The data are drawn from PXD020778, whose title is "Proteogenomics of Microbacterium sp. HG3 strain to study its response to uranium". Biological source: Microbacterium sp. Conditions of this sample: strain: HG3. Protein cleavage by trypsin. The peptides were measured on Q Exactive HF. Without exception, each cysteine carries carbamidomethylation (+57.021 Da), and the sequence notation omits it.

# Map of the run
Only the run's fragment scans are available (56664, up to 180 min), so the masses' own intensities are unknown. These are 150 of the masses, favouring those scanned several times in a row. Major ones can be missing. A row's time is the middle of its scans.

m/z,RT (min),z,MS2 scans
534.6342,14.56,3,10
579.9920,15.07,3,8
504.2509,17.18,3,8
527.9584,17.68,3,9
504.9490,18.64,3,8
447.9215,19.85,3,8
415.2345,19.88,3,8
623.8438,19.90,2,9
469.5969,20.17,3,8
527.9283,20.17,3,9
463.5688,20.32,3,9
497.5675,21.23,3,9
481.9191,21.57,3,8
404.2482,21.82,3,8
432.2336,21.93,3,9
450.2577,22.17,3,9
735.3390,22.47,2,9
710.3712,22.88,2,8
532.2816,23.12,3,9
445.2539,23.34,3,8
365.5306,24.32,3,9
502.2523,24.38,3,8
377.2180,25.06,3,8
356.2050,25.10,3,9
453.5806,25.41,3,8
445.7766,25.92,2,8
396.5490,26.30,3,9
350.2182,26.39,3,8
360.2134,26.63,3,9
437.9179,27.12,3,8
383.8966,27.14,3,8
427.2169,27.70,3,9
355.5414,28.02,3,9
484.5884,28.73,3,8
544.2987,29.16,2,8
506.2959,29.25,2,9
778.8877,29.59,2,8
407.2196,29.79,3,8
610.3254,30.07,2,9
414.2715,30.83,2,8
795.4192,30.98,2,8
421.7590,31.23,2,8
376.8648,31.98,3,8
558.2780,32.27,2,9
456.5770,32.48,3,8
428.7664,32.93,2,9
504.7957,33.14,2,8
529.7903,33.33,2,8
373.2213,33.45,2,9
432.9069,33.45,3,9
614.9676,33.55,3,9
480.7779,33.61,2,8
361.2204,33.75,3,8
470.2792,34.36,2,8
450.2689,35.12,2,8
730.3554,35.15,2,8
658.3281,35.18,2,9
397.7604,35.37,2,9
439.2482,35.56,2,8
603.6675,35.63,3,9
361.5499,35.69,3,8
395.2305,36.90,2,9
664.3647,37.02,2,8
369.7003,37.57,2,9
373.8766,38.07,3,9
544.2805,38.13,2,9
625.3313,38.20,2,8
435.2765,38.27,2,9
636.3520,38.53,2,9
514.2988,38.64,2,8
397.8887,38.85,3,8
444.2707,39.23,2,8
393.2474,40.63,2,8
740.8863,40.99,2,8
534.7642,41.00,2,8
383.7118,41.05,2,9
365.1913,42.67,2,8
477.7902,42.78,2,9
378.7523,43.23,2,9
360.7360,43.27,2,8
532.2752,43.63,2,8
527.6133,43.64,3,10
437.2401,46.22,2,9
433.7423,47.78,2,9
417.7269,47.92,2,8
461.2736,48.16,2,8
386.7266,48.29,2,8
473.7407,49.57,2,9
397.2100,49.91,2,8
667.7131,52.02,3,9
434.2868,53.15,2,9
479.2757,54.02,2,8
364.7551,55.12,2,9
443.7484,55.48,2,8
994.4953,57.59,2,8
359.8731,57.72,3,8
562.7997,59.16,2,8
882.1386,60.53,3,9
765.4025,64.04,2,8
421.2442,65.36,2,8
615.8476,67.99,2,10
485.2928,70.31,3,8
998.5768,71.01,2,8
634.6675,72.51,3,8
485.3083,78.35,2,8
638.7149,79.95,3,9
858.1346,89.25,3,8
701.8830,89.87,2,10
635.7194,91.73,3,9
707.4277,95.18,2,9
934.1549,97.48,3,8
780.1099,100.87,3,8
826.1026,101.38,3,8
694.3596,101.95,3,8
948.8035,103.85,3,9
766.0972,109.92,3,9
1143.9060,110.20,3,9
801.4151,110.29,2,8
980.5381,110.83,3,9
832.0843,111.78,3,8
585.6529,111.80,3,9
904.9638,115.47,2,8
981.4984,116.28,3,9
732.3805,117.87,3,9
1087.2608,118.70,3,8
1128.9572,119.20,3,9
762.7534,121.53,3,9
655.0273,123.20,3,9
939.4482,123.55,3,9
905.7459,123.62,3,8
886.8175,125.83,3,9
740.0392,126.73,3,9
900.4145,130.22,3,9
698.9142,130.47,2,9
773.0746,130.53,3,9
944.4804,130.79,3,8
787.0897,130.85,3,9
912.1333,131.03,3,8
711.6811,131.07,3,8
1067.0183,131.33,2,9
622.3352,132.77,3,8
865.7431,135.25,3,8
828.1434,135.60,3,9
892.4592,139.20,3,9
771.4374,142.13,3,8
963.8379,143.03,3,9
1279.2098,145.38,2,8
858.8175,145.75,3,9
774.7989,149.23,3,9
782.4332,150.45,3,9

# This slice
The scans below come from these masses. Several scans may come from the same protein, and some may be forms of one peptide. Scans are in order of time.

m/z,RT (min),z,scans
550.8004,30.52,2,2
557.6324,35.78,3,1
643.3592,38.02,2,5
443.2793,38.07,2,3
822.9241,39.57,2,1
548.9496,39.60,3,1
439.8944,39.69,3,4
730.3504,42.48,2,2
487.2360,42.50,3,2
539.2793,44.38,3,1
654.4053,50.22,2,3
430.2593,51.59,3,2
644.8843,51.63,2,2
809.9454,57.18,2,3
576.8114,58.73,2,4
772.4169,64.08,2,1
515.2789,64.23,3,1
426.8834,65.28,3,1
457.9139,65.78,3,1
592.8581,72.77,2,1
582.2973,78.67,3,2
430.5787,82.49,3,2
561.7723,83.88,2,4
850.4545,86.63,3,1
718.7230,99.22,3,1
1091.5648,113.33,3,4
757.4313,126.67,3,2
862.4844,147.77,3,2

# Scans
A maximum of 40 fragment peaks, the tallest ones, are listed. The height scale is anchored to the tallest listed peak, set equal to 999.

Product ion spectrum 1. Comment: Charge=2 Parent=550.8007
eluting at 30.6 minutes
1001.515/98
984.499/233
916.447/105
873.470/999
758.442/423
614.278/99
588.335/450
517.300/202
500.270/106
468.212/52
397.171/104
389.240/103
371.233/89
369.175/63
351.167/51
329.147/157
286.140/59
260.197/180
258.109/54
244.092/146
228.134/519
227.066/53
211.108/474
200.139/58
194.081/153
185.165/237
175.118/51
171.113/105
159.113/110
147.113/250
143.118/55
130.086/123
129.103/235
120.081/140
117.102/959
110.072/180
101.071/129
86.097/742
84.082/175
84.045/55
Candidate: VQDGLAQEIK
Match probability: 99%
Also possible: none in contention
Peaks accounted for: 84.045 [immonium E-H2O] | 84.082 [immonium K-NH3] | 86.097 [immonium L/I] | 101.071 [immonium Q] | 129.103 [y1-H2O+] | 130.086 [y1-NH3+] | 143.118 [internal GL-CO] | 147.113 [y1+] | 171.113 [internal GL] | 200.139 [a2+] | 211.108 [b2-NH3+] | 228.134 [b2+] | 244.092 [internal QD] | 258.109 [internal QE] | 260.197 [y2+] | 286.140 [internal DGL] | 329.147 [internal AQE] | 371.233 [y3-H2O+] | 389.240 [y3+] | 500.270 [y4-NH3+] | 517.300 [y4+] | 588.335 [y5+] | 758.442 [y7+] | 873.470 [y8+] | 984.499 [y9-NH3+]

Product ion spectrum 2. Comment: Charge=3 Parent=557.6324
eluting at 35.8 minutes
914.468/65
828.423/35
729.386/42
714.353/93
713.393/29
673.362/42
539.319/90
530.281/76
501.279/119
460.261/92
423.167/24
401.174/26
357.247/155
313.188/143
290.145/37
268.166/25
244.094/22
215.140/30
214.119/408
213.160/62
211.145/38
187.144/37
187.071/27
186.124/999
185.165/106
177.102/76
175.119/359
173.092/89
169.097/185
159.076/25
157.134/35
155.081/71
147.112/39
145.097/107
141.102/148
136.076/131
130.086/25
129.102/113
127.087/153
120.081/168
Candidate: NVVLADGATVGVDRER
Match probability: 90%
Also possible: none in contention
Peaks accounted for: 145.097 [internal AT-CO] | 155.081 [internal AT-H2O] | 159.076 [internal AD-CO] | 173.092 [internal AT] | 175.119 [y1+] | 185.165 [internal VL-CO] | 186.124 [a2+] | 187.071 [internal AD] | 213.160 [internal VL] | 214.119 [b2+] | 244.094 [internal ADG] | 313.188 [b3+] | 460.261 [y3+] | 530.281 [y10++] | 714.353 [y6-NH3+] | 729.386 [y14++] | 914.468 [y8-NH3+]

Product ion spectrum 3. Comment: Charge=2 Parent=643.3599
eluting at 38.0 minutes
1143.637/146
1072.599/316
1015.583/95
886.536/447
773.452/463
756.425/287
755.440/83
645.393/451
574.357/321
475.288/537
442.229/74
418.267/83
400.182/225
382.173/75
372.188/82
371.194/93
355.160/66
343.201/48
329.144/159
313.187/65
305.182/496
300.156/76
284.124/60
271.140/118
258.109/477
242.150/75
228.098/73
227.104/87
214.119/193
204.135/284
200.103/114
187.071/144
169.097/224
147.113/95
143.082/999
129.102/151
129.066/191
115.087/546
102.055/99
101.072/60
Candidate: AAAGEIQAVGITGK
Match probability: 99%
Also possible: none in contention
Peaks accounted for: 101.072 [immonium Q] | 102.055 [immonium E] | 115.087 [a2+] | 129.066 [internal AG] | 129.102 [y1-H2O+] | 143.082 [b2+] | 147.113 [y1+] | 187.071 [internal GE] | 200.103 [internal QA] | 204.135 [y2+] | 214.119 [b3+] | 242.150 [internal IQ] | 258.109 [internal AGE] | 271.140 [b4+] | 300.156 [internal GEI] | 305.182 [y3+] | 313.187 [internal IQA] | 329.144 [internal AAGE] | 371.194 [internal EIQ] | 372.188 [a5+] | 382.173 [b5-H2O+] | 400.182 [b5+] | 418.267 [y4+] | 442.229 [internal EIQA] | 475.288 [y5+] | 574.357 [y6+] | 645.393 [y7+] | 755.440 [y8-H2O+] | 756.425 [y8-NH3+] | 773.452 [y8+] | 886.536 [y9+] | 1015.583 [y10+] | 1072.599 [y11+] | 1143.637 [y12+]

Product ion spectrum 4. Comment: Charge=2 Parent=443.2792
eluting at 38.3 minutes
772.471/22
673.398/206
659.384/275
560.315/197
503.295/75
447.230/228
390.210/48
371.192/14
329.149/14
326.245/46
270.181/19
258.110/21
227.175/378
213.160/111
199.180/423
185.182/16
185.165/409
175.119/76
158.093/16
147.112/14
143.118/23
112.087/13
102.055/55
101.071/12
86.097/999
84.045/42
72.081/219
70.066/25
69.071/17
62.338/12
Candidate: ILVLGSGAR
Match probability: 99%
Also possible: none in contention
Peaks accounted for: 72.081 [immonium V] | 86.097 [immonium L/I] | 112.087 [immonium R-NH3] | 158.093 [y1-NH3+] | 175.119 [y1+] | 185.165 [internal LV-CO] | 199.180 [a2+] | 213.160 [internal LV] | 227.175 [b2+] | 270.181 [internal VLG] | 326.245 [b3+] | 390.210 [y4+] | 447.230 [y5+] | 560.315 [y6+] | 659.384 [y7+] | 772.471 [y8+]

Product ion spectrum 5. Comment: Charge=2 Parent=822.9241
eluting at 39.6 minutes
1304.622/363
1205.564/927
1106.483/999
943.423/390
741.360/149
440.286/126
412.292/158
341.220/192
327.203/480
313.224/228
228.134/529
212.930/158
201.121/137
Candidate: IGGLVVYSDDNHVTR
Match probability: 90%
Also possible: none in contention
Peaks accounted for: 228.134 [b3+] | 313.224 [a4+] | 327.203 [internal GGLV] | 341.220 [b4+] | 412.292 [a5+] | 440.286 [b5+] | 741.360 [y6+] | 943.423 [y8+] | 1106.483 [y9+] | 1205.564 [y10+] | 1304.622 [y11+]

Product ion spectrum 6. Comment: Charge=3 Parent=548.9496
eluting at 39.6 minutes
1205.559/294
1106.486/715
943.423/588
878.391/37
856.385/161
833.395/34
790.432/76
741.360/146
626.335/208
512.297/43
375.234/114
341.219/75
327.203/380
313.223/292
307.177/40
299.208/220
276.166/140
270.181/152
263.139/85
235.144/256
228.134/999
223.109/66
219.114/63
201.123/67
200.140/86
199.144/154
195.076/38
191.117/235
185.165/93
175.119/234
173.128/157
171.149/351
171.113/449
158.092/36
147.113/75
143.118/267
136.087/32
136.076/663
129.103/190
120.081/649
The same neutral mass as scan 5, in a different charge state and at about the same time. Recurring here: that scan's b3+, b4+, y6+, y8+, y9+ and y10+.
Candidate: IGGLVVYSDDNHVTR
Match probability: 99%
Also possible: none in contention
Peaks accounted for: 136.076 [immonium Y] | 143.118 [a2+] | 158.092 [y1-NH3+] | 171.113 [b2+] | 171.149 [internal VV-CO] | 173.128 [internal VT-CO] | 175.119 [y1+] | 199.144 [internal VV] | 200.140 [a3+] | 201.123 [internal VT] | 228.134 [b3+] | 235.144 [internal VY-CO] | 263.139 [internal VY] | 270.181 [internal GLV] | 276.166 [y2+] | 313.223 [a4+] | 327.203 [internal GGLV] | 341.219 [b4+] | 375.234 [y3+] | 512.297 [y4+] | 626.335 [y5+] | 741.360 [y6+] | 856.385 [y7+] | 943.423 [y8+] | 1106.486 [y9+] | 1205.559 [y10+]

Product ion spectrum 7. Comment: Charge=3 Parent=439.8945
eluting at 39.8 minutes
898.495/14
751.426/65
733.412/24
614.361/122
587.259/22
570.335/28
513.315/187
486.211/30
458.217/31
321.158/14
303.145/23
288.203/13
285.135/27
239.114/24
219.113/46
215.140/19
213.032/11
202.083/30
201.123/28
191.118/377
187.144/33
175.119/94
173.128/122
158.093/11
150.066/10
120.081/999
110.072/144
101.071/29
Candidate: AFGGSFHTPQIR
Match probability: 99%
Also possible: none in contention
Peaks accounted for: 101.071 [immonium Q] | 110.072 [immonium H] | 120.081 [immonium F] | 158.093 [y1-NH3+] | 175.119 [y1+] | 191.118 [a2+] | 202.083 [internal GGS] | 219.113 [b2+] | 239.114 [internal HT] | 285.135 [internal FH] | 288.203 [y2+] | 513.315 [y4+] | 614.361 [y5+] | 733.412 [y6-H2O+] | 751.426 [y6+] | 898.495 [y7+]

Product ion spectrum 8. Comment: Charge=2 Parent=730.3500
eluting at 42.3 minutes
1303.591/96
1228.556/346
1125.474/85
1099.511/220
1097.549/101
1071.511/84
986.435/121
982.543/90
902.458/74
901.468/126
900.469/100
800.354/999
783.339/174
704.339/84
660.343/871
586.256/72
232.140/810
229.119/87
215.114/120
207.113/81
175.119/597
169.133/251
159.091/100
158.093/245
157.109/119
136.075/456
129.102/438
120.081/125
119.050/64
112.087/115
Candidate: RGENEVDWIEGR
Match probability: 99%
Also possible: none in contention
Peaks accounted for: 112.087 [immonium R-NH3] | 157.109 [y1-H2O+] | 158.093 [y1-NH3+] | 159.091 [immonium W] | 175.119 [y1+] | 215.114 [y2-NH3+] | 229.119 [internal EV] | 232.140 [y2+] | 586.256 [b5+] | 660.343 [y5+] | 800.354 [b7+] | 986.435 [b8+] | 1099.511 [b9+] | 1228.556 [b10+] | 1303.591 [y11+]

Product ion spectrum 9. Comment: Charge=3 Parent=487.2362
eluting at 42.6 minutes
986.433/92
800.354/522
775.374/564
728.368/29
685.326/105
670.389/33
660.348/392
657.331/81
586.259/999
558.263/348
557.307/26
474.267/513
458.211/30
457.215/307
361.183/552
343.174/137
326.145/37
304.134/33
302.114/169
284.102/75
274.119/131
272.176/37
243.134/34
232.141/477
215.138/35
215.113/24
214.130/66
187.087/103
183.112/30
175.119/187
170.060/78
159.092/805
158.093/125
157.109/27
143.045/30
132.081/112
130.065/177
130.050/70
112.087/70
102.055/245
Same neutral mass as scan 8, in a different charge state and at about the same time. Recurring here: that scan's b5+, b7+, b8+, y1+, y2+ and y5+.
Candidate: RGENEVDWIEGR
Match probability: 99%
Also possible: none in contention
Peaks accounted for: 102.055 [immonium E] | 112.087 [immonium R-NH3] | 157.109 [y1-H2O+] | 158.093 [y1-NH3+] | 159.092 [immonium W] | 175.119 [y1+] | 214.130 [b2+] | 215.113 [y2-NH3+] | 215.138 [internal IE-CO] | 232.141 [y2+] | 243.134 [internal IE] | 274.119 [internal DW-CO] | 302.114 [internal DW] | 326.145 [b3-NH3+] | 343.174 [b3+] | 361.183 [y3+] | 457.215 [b4+] | 474.267 [y4+] | 558.263 [a5+] | 586.259 [b5+] | 657.331 [a6+] | 660.348 [y5+] | 685.326 [b6+] | 775.374 [y6+] | 800.354 [b7+] | 986.433 [b8+]

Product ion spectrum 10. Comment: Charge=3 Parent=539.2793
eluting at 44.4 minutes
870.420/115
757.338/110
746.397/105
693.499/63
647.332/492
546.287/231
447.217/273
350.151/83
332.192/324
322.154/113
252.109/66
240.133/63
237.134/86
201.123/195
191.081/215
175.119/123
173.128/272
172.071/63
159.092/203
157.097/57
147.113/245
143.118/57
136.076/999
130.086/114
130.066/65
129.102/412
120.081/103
Candidate: YWVHNGLVTVDGQK
Match probability: 99%
Also possible: none in contention
Peaks accounted for: 129.102 [y1-H2O+] | 130.086 [y1-NH3+] | 136.076 [immonium Y] | 147.113 [y1+] | 159.092 [immonium W] | 172.071 [internal NG] | 173.128 [internal VT-CO] | 201.123 [internal VT] | 237.134 [internal VH] | 252.109 [internal HN] | 322.154 [a2+] | 332.192 [y3+] | 350.151 [b2+] | 447.217 [y4+] | 546.287 [y5+] | 647.332 [y6+] | 746.397 [y7+] | 757.338 [b6+] | 870.420 [b7+]

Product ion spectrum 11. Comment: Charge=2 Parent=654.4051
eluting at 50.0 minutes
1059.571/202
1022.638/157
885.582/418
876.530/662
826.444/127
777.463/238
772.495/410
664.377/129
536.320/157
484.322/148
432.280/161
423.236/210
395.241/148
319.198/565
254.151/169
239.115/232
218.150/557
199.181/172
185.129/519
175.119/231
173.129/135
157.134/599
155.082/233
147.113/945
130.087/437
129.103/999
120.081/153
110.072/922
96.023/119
Candidate: ALTHLQLVITAK
Match probability: 99%
Also possible: none in contention
Peaks accounted for: 110.072 [immonium H] | 129.103 [y1-H2O+] | 130.087 [y1-NH3+] | 147.113 [y1+] | 157.134 [a2+] | 185.129 [b2+] | 218.150 [y2+] | 239.115 [internal TH] | 319.198 [y3+] | 395.241 [a4+] | 423.236 [b4+] | 432.280 [y4+] | 536.320 [b5+] | 664.377 [b6+] | 772.495 [y7+] | 777.463 [b7+] | 876.530 [b8+] | 885.582 [y8+] | 1022.638 [y9+]

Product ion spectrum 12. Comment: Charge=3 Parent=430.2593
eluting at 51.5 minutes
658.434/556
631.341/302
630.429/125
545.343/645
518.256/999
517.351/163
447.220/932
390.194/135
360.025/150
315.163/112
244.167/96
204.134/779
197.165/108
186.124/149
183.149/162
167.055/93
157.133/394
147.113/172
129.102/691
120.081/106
Candidate: KVFGIILAGGEGK
Match probability: 99%
Also possible: none in contention
Peaks accounted for: 120.081 [immonium F] | 129.102 [y1-H2O+] | 147.113 [y1+] | 186.124 [y2-H2O+] | 204.134 [y2+] | 315.163 [y3-H2O+] | 390.194 [y4+] | 447.220 [y5+] | 517.351 [a5+] | 518.256 [y6+] | 545.343 [b5+] | 630.429 [a6+] | 631.341 [y7+] | 658.434 [b6+]

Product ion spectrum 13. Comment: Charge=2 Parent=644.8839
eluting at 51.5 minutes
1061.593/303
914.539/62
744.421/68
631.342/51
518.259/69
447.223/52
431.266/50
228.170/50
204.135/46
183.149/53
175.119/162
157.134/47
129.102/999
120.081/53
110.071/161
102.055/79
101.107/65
Same neutral mass as scan 12, in a different charge state and at about the same time. Shared peaks include scan 12's y2+, y5+, y6+ and y7+.
Candidate: KVFGIILAGGEGK
Match probability: 99%
Also possible: none in contention
Peaks accounted for: 101.107 [a1+] | 102.055 [immonium E] | 120.081 [immonium F] | 129.102 [y1-H2O+] | 204.135 [y2+] | 228.170 [b2+] | 431.266 [internal FGII] | 447.223 [y5+] | 518.259 [y6+] | 631.342 [y7+] | 744.421 [y8+] | 914.539 [y10+] | 1061.593 [y11+]

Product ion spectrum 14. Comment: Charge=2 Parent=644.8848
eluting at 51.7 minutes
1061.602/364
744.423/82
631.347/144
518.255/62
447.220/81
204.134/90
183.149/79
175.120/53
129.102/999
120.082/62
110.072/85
The same neutral mass as scan 12, in a different charge state and at about the same time. Shared peaks include scan 12's y2+, y5+, y6+ and y7+.
Candidate: KVFGIILAGGEGK
Match probability: 99%
Also possible: none in contention
Peaks accounted for: 120.082 [immonium F] | 129.102 [y1-H2O+] | 204.134 [y2+] | 447.220 [y5+] | 518.255 [y6+] | 631.347 [y7+] | 744.423 [y8+] | 1061.602 [y11+]

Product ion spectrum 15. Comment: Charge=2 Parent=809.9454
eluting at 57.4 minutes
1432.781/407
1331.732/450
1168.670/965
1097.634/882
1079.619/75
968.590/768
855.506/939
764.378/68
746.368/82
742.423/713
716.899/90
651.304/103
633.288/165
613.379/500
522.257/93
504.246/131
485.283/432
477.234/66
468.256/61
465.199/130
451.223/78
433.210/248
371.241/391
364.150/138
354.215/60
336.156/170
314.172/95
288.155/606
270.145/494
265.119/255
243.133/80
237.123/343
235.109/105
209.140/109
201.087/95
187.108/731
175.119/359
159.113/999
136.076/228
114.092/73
Candidate: SVTYAELLEKNPVR
Match probability: 99%
Also possible: none in contention
Peaks accounted for: 136.076 [immonium Y] | 159.113 [a2+] | 175.119 [y1+] | 187.108 [b2+] | 201.087 [internal AE] | 235.109 [internal YA] | 237.123 [internal TY-CO] | 243.133 [internal EL] | 265.119 [internal TY] | 270.145 [b3-H2O+] | 288.155 [b3+] | 314.172 [internal AEL] | 336.156 [internal TYA] | 354.215 [y3-NH3+] | 364.150 [internal YAE] | 371.241 [y3+] | 433.210 [b4-H2O+] | 451.223 [b4+] | 465.199 [internal TYAE] | 468.256 [y4-NH3+] | 477.234 [internal YAEL] | 485.283 [y4+] | 504.246 [b5-H2O+] | 522.257 [b5+] | 613.379 [y5+] | 633.288 [b6-H2O+] | 651.304 [b6+] | 716.899 [y12++] | 742.423 [y6+] | 746.368 [b7-H2O+] | 764.378 [b7+] | 855.506 [y7+] | 968.590 [y8+] | 1079.619 [y9-H2O+] | 1097.634 [y9+] | 1168.670 [y10+] | 1331.732 [y11+] | 1432.781 [y12+]

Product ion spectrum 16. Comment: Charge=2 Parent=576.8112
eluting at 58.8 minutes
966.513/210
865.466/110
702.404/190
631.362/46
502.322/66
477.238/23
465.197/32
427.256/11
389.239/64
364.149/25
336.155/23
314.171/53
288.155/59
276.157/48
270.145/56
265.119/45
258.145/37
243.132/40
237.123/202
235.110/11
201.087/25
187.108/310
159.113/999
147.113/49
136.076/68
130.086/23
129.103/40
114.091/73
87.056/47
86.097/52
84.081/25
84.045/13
Compared with scan 15, this peptide measures about 466.27 Da lighter. Recurring here: scan 15's b2+ and b3+. Moved by the same mass: scan 15's y5+ to 147.113 (y1+ here), y6+ to 276.157 (y2+ here), y7+ to 389.239 (y3+ here), y8+ to 502.322 (y4+ here), y9+ to 631.362 (y5+ here).
Candidate: SVTYAELLEK
Match probability: 99%
Also possible: none in contention
Peaks accounted for: 84.045 [immonium E-H2O] | 84.081 [immonium K-NH3] | 86.097 [immonium L/I] | 129.103 [y1-H2O+] | 130.086 [y1-NH3+] | 136.076 [immonium Y] | 147.113 [y1+] | 159.113 [a2+] | 187.108 [b2+] | 201.087 [internal AE] | 235.110 [internal YA] | 237.123 [internal TY-CO] | 243.132 [internal EL] | 258.145 [y2-H2O+] | 265.119 [internal TY] | 270.145 [b3-H2O+] | 276.157 [y2+] | 288.155 [b3+] | 314.171 [internal AEL] | 336.155 [internal TYA] | 364.149 [internal YAE] | 389.239 [y3+] | 427.256 [internal AELL] | 465.197 [internal TYAE] | 502.322 [y4+] | 631.362 [y5+] | 702.404 [y6+] | 865.466 [y7+] | 966.513 [y8+]

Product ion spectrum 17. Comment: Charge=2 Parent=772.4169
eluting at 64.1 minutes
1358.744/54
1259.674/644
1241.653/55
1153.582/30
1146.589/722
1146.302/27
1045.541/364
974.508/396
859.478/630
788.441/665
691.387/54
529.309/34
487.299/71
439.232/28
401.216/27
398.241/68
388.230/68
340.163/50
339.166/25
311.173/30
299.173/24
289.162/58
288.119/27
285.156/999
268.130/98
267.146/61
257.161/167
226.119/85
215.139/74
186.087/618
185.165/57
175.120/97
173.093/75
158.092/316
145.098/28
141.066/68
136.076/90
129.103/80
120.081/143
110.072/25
Candidate: NAVLTADAPGFVVNR
Match probability: 99%
Also possible: none in contention
Peaks accounted for: 120.081 [immonium F] | 145.098 [internal TA-CO] | 158.092 [a2+] | 173.093 [internal TA] | 175.120 [y1+] | 186.087 [b2+] | 215.139 [internal LT] | 226.119 [internal APG] | 257.161 [a3+] | 267.146 [b3-H2O+] | 268.130 [b3-NH3+] | 285.156 [b3+] | 288.119 [internal TAD] | 289.162 [y2+] | 388.230 [y3+] | 398.241 [b4+] | 401.216 [internal PGFV] | 487.299 [y4+] | 691.387 [y6+] | 788.441 [y7+] | 859.478 [y8+] | 974.508 [y9+] | 1045.541 [y10+] | 1146.589 [y11+] | 1241.653 [y12-H2O+] | 1259.674 [y12+] | 1358.744 [y13+]

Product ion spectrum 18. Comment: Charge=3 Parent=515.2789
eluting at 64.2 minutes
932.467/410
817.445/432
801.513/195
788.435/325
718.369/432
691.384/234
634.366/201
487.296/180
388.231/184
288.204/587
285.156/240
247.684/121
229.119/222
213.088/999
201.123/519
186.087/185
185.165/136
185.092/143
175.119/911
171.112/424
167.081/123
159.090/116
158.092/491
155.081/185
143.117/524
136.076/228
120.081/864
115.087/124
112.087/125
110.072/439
Same neutral mass as scan 17, at another charge and at about the same time. Recurring here: that scan's b2+, b3+, y1+, y3+, y4+, y6+ and y7+.
Candidate: NAVLTADAPGFVVNR
Match probability: 99%
Also possible: none in contention
Peaks accounted for: 112.087 [immonium R-NH3] | 120.081 [immonium F] | 158.092 [a2+] | 175.119 [y1+] | 186.087 [b2+] | 285.156 [b3+] | 388.231 [y3+] | 487.296 [y4+] | 634.366 [y5+] | 691.384 [y6+] | 788.435 [y7+]

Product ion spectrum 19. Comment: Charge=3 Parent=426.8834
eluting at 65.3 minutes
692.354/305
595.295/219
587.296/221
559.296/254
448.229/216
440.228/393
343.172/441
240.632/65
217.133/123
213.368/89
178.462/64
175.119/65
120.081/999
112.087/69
Candidate: RGEPFPFSWR
Match probability: 99%
Also possible: none in contention
Peaks accounted for: 112.087 [immonium R-NH3] | 120.081 [immonium F] | 175.119 [y1+] | 343.172 [b3+] | 440.228 [b4+] | 448.229 [y3+] | 559.296 [a5+] | 587.296 [b5+] | 595.295 [y4+] | 692.354 [y5+]

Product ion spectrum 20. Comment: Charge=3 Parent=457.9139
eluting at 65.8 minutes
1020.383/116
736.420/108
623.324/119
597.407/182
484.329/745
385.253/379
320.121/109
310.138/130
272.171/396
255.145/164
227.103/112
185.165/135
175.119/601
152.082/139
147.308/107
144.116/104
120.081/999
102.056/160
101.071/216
Candidate: FGDPETQIVLPR
Match probability: 99%
Also possible: none in contention
Peaks accounted for: 101.071 [immonium Q] | 102.056 [immonium E] | 120.081 [immonium F] | 175.119 [y1+] | 227.103 [internal PE] | 255.145 [y2-NH3+] | 272.171 [y2+] | 320.121 [b3+] | 385.253 [y3+] | 484.329 [y4+] | 597.407 [y5+]

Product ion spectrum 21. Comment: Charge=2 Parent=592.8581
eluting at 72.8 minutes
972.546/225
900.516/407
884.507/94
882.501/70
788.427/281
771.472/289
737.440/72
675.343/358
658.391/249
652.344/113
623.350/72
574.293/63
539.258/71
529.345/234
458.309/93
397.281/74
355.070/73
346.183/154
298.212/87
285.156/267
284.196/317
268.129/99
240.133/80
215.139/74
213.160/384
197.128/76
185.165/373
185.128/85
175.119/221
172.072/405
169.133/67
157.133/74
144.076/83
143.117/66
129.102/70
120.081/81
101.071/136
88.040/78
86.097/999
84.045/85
Candidate: VLALITLDNGR
Match probability: 90%
Also possible: none in contention
Peaks accounted for: 86.097 [immonium L/I] | 88.040 [immonium D] | 157.133 [internal LA-CO] | 175.119 [y1+] | 185.128 [internal LA] | 185.165 [a2+] | 197.128 [internal IT-H2O] | 213.160 [b2+] | 215.139 [internal IT] | 284.196 [b3+] | 298.212 [internal LAL] | 346.183 [y3+] | 397.281 [b4+] | 574.293 [y5+] | 675.343 [y6+] | 788.427 [y7+] | 972.546 [y9+]
Likely also present: NGLELEAGLLR/2 at m/z 592.83, with 172.072 [b2+] | 285.156 [b3+] | 458.309 [y4+] | 529.345 [y5+] | 658.391 [y6+] | 771.472 [y7+] | 900.516 [y8+]

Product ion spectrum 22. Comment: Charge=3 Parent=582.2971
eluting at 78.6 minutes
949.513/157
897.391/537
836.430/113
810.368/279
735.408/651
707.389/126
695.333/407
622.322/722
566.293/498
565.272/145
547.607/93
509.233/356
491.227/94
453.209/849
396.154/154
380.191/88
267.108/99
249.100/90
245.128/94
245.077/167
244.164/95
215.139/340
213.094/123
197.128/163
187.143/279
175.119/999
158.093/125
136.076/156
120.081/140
Candidate: EHELLLLSDEIYDR
Match probability: 99%
Also possible: none in contention
Peaks accounted for: 136.076 [immonium Y] | 158.093 [y1-NH3+] | 175.119 [y1+] | 245.077 [internal DE] | 249.100 [b2-H2O+] | 267.108 [b2+] | 380.191 [internal HEL] | 396.154 [b3+] | 453.209 [y3+] | 491.227 [b4-H2O+] | 509.233 [b4+] | 566.293 [y4+] | 622.322 [b5+] | 695.333 [y5+] | 735.408 [b6+] | 810.368 [y6+] | 897.391 [y7+]

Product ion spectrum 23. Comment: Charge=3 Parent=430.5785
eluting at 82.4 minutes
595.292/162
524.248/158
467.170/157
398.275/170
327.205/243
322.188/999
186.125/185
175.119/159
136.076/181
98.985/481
Candidate: VLNVVAVASDFR
Match probability: 90%
Also possible: none in contention
Peaks accounted for: 175.119 [y1+] | 322.188 [y2+] | 327.205 [b3+] | 524.248 [y4+] | 595.292 [y5+]

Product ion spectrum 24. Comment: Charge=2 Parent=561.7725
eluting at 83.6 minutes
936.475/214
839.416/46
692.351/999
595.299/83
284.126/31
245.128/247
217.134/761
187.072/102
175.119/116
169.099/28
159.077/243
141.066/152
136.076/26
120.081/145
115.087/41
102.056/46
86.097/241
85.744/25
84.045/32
Compared with scan 19, the neutral mass is about 156.10 Da lighter. The peaks in common include scan 19's y1+, y4+ and y5+. Shifted by that mass: that scan's b3+ to 187.072 (b2+ here), b4+ to 284.126 (b3+ here).
Candidate: GEPFPFSWR
Match probability: 99%
Also possible: none in contention
Peaks accounted for: 84.045 [immonium E-H2O] | 102.056 [immonium E] | 120.081 [immonium F] | 159.077 [a2+] | 175.119 [y1+] | 187.072 [b2+] | 217.134 [internal PF-CO] | 245.128 [internal PF] | 284.126 [b3+] | 595.299 [y4+] | 692.351 [y5+] | 839.416 [y6+] | 936.475 [y7+]

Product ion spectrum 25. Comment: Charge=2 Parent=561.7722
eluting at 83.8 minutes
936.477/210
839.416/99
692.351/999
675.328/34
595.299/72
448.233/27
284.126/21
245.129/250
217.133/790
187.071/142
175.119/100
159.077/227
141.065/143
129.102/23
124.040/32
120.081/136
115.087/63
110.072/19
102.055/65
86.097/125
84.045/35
Same precursor as scan 24 and at about the same time. Shared peaks include scan 24's b2+, b3+, y1+, y4+, y5+, y6+ and y7+.
Candidate: GEPFPFSWR
Match probability: 99%
Also possible: none in contention
Peaks accounted for: 84.045 [immonium E-H2O] | 102.055 [immonium E] | 120.081 [immonium F] | 159.077 [a2+] | 175.119 [y1+] | 187.071 [b2+] | 217.133 [internal PF-CO] | 245.129 [internal PF] | 284.126 [b3+] | 448.233 [y3+] | 595.299 [y4+] | 675.328 [y5-NH3+] | 692.351 [y5+] | 839.416 [y6+] | 936.477 [y7+]

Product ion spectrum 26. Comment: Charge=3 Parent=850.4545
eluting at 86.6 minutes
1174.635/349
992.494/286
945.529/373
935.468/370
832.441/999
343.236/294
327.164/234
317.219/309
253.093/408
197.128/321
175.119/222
Candidate: DHTRPNTLGPATLTQLGETLDGLK via the M+1 peak
Match probability: 90%
Also possible: none in contention
Peaks accounted for: 253.093 [b2+] | 317.219 [y3+] | 327.164 [internal GPAT] | 832.441 [y8+] | 935.468 [b8+] | 945.529 [y9+] | 992.494 [b9+] | 1174.635 [y11+]

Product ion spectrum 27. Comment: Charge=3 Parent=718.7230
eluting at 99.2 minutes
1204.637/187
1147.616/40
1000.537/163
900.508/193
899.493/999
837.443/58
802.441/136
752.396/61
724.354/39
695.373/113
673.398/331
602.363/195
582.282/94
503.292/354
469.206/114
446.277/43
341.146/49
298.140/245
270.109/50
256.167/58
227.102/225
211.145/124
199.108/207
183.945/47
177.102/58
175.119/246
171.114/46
Candidate: AALPDGAQLLGFTPEAVGTAVR
Match probability: 99%
Also possible: none in contention
Peaks accounted for: 171.114 [internal LG] | 175.119 [y1+] | 199.108 [internal TP] | 211.145 [internal LP] | 227.102 [internal PE] | 256.167 [b3+] | 270.109 [internal PDG] | 298.140 [internal PEA] | 341.146 [internal PDGA] | 446.277 [y4+] | 469.206 [internal PDGAQ] | 503.292 [y5+] | 602.363 [y6+] | 673.398 [y7+] | 724.354 [b8+] | 802.441 [y8+] | 837.443 [b9+] | 899.493 [y9+] | 1000.537 [y10+] | 1147.616 [y11+] | 1204.637 [y12+]

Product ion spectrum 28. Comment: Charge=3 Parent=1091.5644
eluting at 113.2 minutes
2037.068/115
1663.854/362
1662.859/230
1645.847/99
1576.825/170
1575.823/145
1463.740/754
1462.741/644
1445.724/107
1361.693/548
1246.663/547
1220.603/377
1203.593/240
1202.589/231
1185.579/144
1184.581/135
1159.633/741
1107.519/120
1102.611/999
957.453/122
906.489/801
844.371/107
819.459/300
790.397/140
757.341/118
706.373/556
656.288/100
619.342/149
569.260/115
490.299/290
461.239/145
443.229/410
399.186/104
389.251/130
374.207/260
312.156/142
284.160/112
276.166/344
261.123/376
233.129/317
Candidate: no confident match

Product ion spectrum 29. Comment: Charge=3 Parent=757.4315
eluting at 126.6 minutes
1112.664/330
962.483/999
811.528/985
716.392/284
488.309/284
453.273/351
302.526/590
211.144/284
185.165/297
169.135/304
Candidate: LVGFHFFNPVAVMPLIEIVK
Match probability: 60%
Also possible: none in contention
Peaks accounted for: 185.165 [a2+] | 211.144 [internal PL] | 453.273 [internal PLIE] | 488.309 [y4+] | 811.528 [y7+] | 962.483 [b8+] | 1112.664 [y10+]

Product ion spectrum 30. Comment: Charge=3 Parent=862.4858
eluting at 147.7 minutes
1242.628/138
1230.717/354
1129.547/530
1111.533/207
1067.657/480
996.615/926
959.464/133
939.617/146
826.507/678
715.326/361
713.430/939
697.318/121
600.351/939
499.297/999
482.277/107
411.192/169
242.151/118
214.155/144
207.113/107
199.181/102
Candidate: QLDAEGTPFIGLLYAGLILTPAGVR
Match probability: 99%
Also possible: none in contention
Peaks accounted for: 214.155 [a2+] | 242.151 [b2+] | 411.192 [b4-NH3+] | 482.277 [y5-NH3+] | 499.297 [y5+] | 600.351 [y6+] | 697.318 [b7-H2O+] | 713.430 [y7+] | 715.326 [b7+] | 826.507 [y8+] | 939.617 [y9+] | 959.464 [b9+] | 996.615 [y10+] | 1067.657 [y11+] | 1111.533 [b11-H2O+] | 1129.547 [b11+] | 1230.717 [y12+] | 1242.628 [b12+]

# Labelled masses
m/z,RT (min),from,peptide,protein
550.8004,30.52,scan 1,VQDGLAQEIK,3-hydroxyacyl-CoA dehydrogenase (A0A4Y4B9V7)
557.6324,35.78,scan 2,NVVLADGATVGVDRER,glgC
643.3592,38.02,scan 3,AAAGEIQAVGITGK,3-hydroxyacyl-CoA dehydrogenase (A0A4Y4B9V7)
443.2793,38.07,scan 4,ILVLGSGAR,purD
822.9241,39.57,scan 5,IGGLVVYSDDNHVTR,-
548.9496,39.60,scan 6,IGGLVVYSDDNHVTR,-
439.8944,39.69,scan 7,AFGGSFHTPQIR,3-hydroxyacyl-CoA dehydrogenase (A0A4Y4B9V7)
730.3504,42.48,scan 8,RGENEVDWIEGR,-
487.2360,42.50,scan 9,RGENEVDWIEGR,-
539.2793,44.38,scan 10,YWVHNGLVTVDGQK,a variant or close relative of cysS
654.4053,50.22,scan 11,ALTHLQLVITAK,ATP-dependent DNA ligase (A0ACD4B400)
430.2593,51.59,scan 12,KVFGIILAGGEGK,glgC
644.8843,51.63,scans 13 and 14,KVFGIILAGGEGK,glgC
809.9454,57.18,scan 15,SVTYAELLEKNPVR,rplM
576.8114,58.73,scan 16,SVTYAELLEK,rplM
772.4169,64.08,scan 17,NAVLTADAPGFVVNR,3-hydroxyacyl-CoA dehydrogenase (A0A4Y4B9V7)
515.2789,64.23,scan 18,NAVLTADAPGFVVNR,3-hydroxyacyl-CoA dehydrogenase (A0A4Y4B9V7)
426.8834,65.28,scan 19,RGEPFPFSWR,ATP-dependent DNA ligase (A0ACD4B400)
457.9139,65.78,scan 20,FGDPETQIVLPR,purD
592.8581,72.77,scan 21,VLALITLDNGR,3-hydroxyacyl-CoA dehydrogenase (A0A4Y4B9V7)
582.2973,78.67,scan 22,EHELLLLSDEIYDR,-
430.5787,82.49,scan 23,VLNVVAVASDFR,purD
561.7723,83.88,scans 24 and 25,GEPFPFSWR,ATP-dependent DNA ligase (A0ACD4B400)
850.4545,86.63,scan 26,DHTRPNTLGPATLTQLGETLDGLK via the M+1 peak,3-hydroxyacyl-CoA dehydrogenase (A0A4Y4B9V7)
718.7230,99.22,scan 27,AALPDGAQLLGFTPEAVGTAVR,-
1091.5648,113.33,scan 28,unassigned,-
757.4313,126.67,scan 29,LVGFHFFNPVAVMPLIEIVK (uncertain),"3-hydroxyacyl-CoA dehydrogenase (A0A4Y4B9V7), if the peptide is right"
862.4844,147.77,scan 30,QLDAEGTPFIGLLYAGLILTPAGVR,purD

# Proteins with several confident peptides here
- Scans 1, 3, 7, 17, 18, 21 and 26: 6 peptides of 3-hydroxyacyl-CoA dehydrogenase (MLI01_19590, A0A4Y4B9V7, Microbacterium maritypicum). These scans cover residues 40-74, 77-90, 520-534, 649-658 and 702-713 of its 718 residues. Scan 29 may belong here too.
- Scans 2, 12, 13 and 14: 2 peptides of Glucose-1-phosphate adenylyltransferase (glgC, A0ACD4BAA2, Microbacterium maritypicum). These scans cover residues 6-18 and 374-389 of its 413 residues.
- Scans 4, 20, 23 and 30: 4 peptides of Phosphoribosylamine--glycine ligase (purD, A0A4Y4B4H3, Microbacterium maritypicum). These scans cover residues 3-11, 255-279, 287-298 and 384-395 of its 425 residues.
- Scans 11, 19, 24 and 25: 3 peptides of ATP-dependent DNA ligase (NMQ05_15125, A0ACD4B400, Microbacterium maritypicum). These scans cover residues 18-29 and 32-41 of its 115 residues.
- Scans 15 and 16: 2 peptides of 50S ribosomal protein L13 (rplM, A0ACD4B998, Microbacterium maritypicum). These scans cover residues 87-100 of its 148 residues.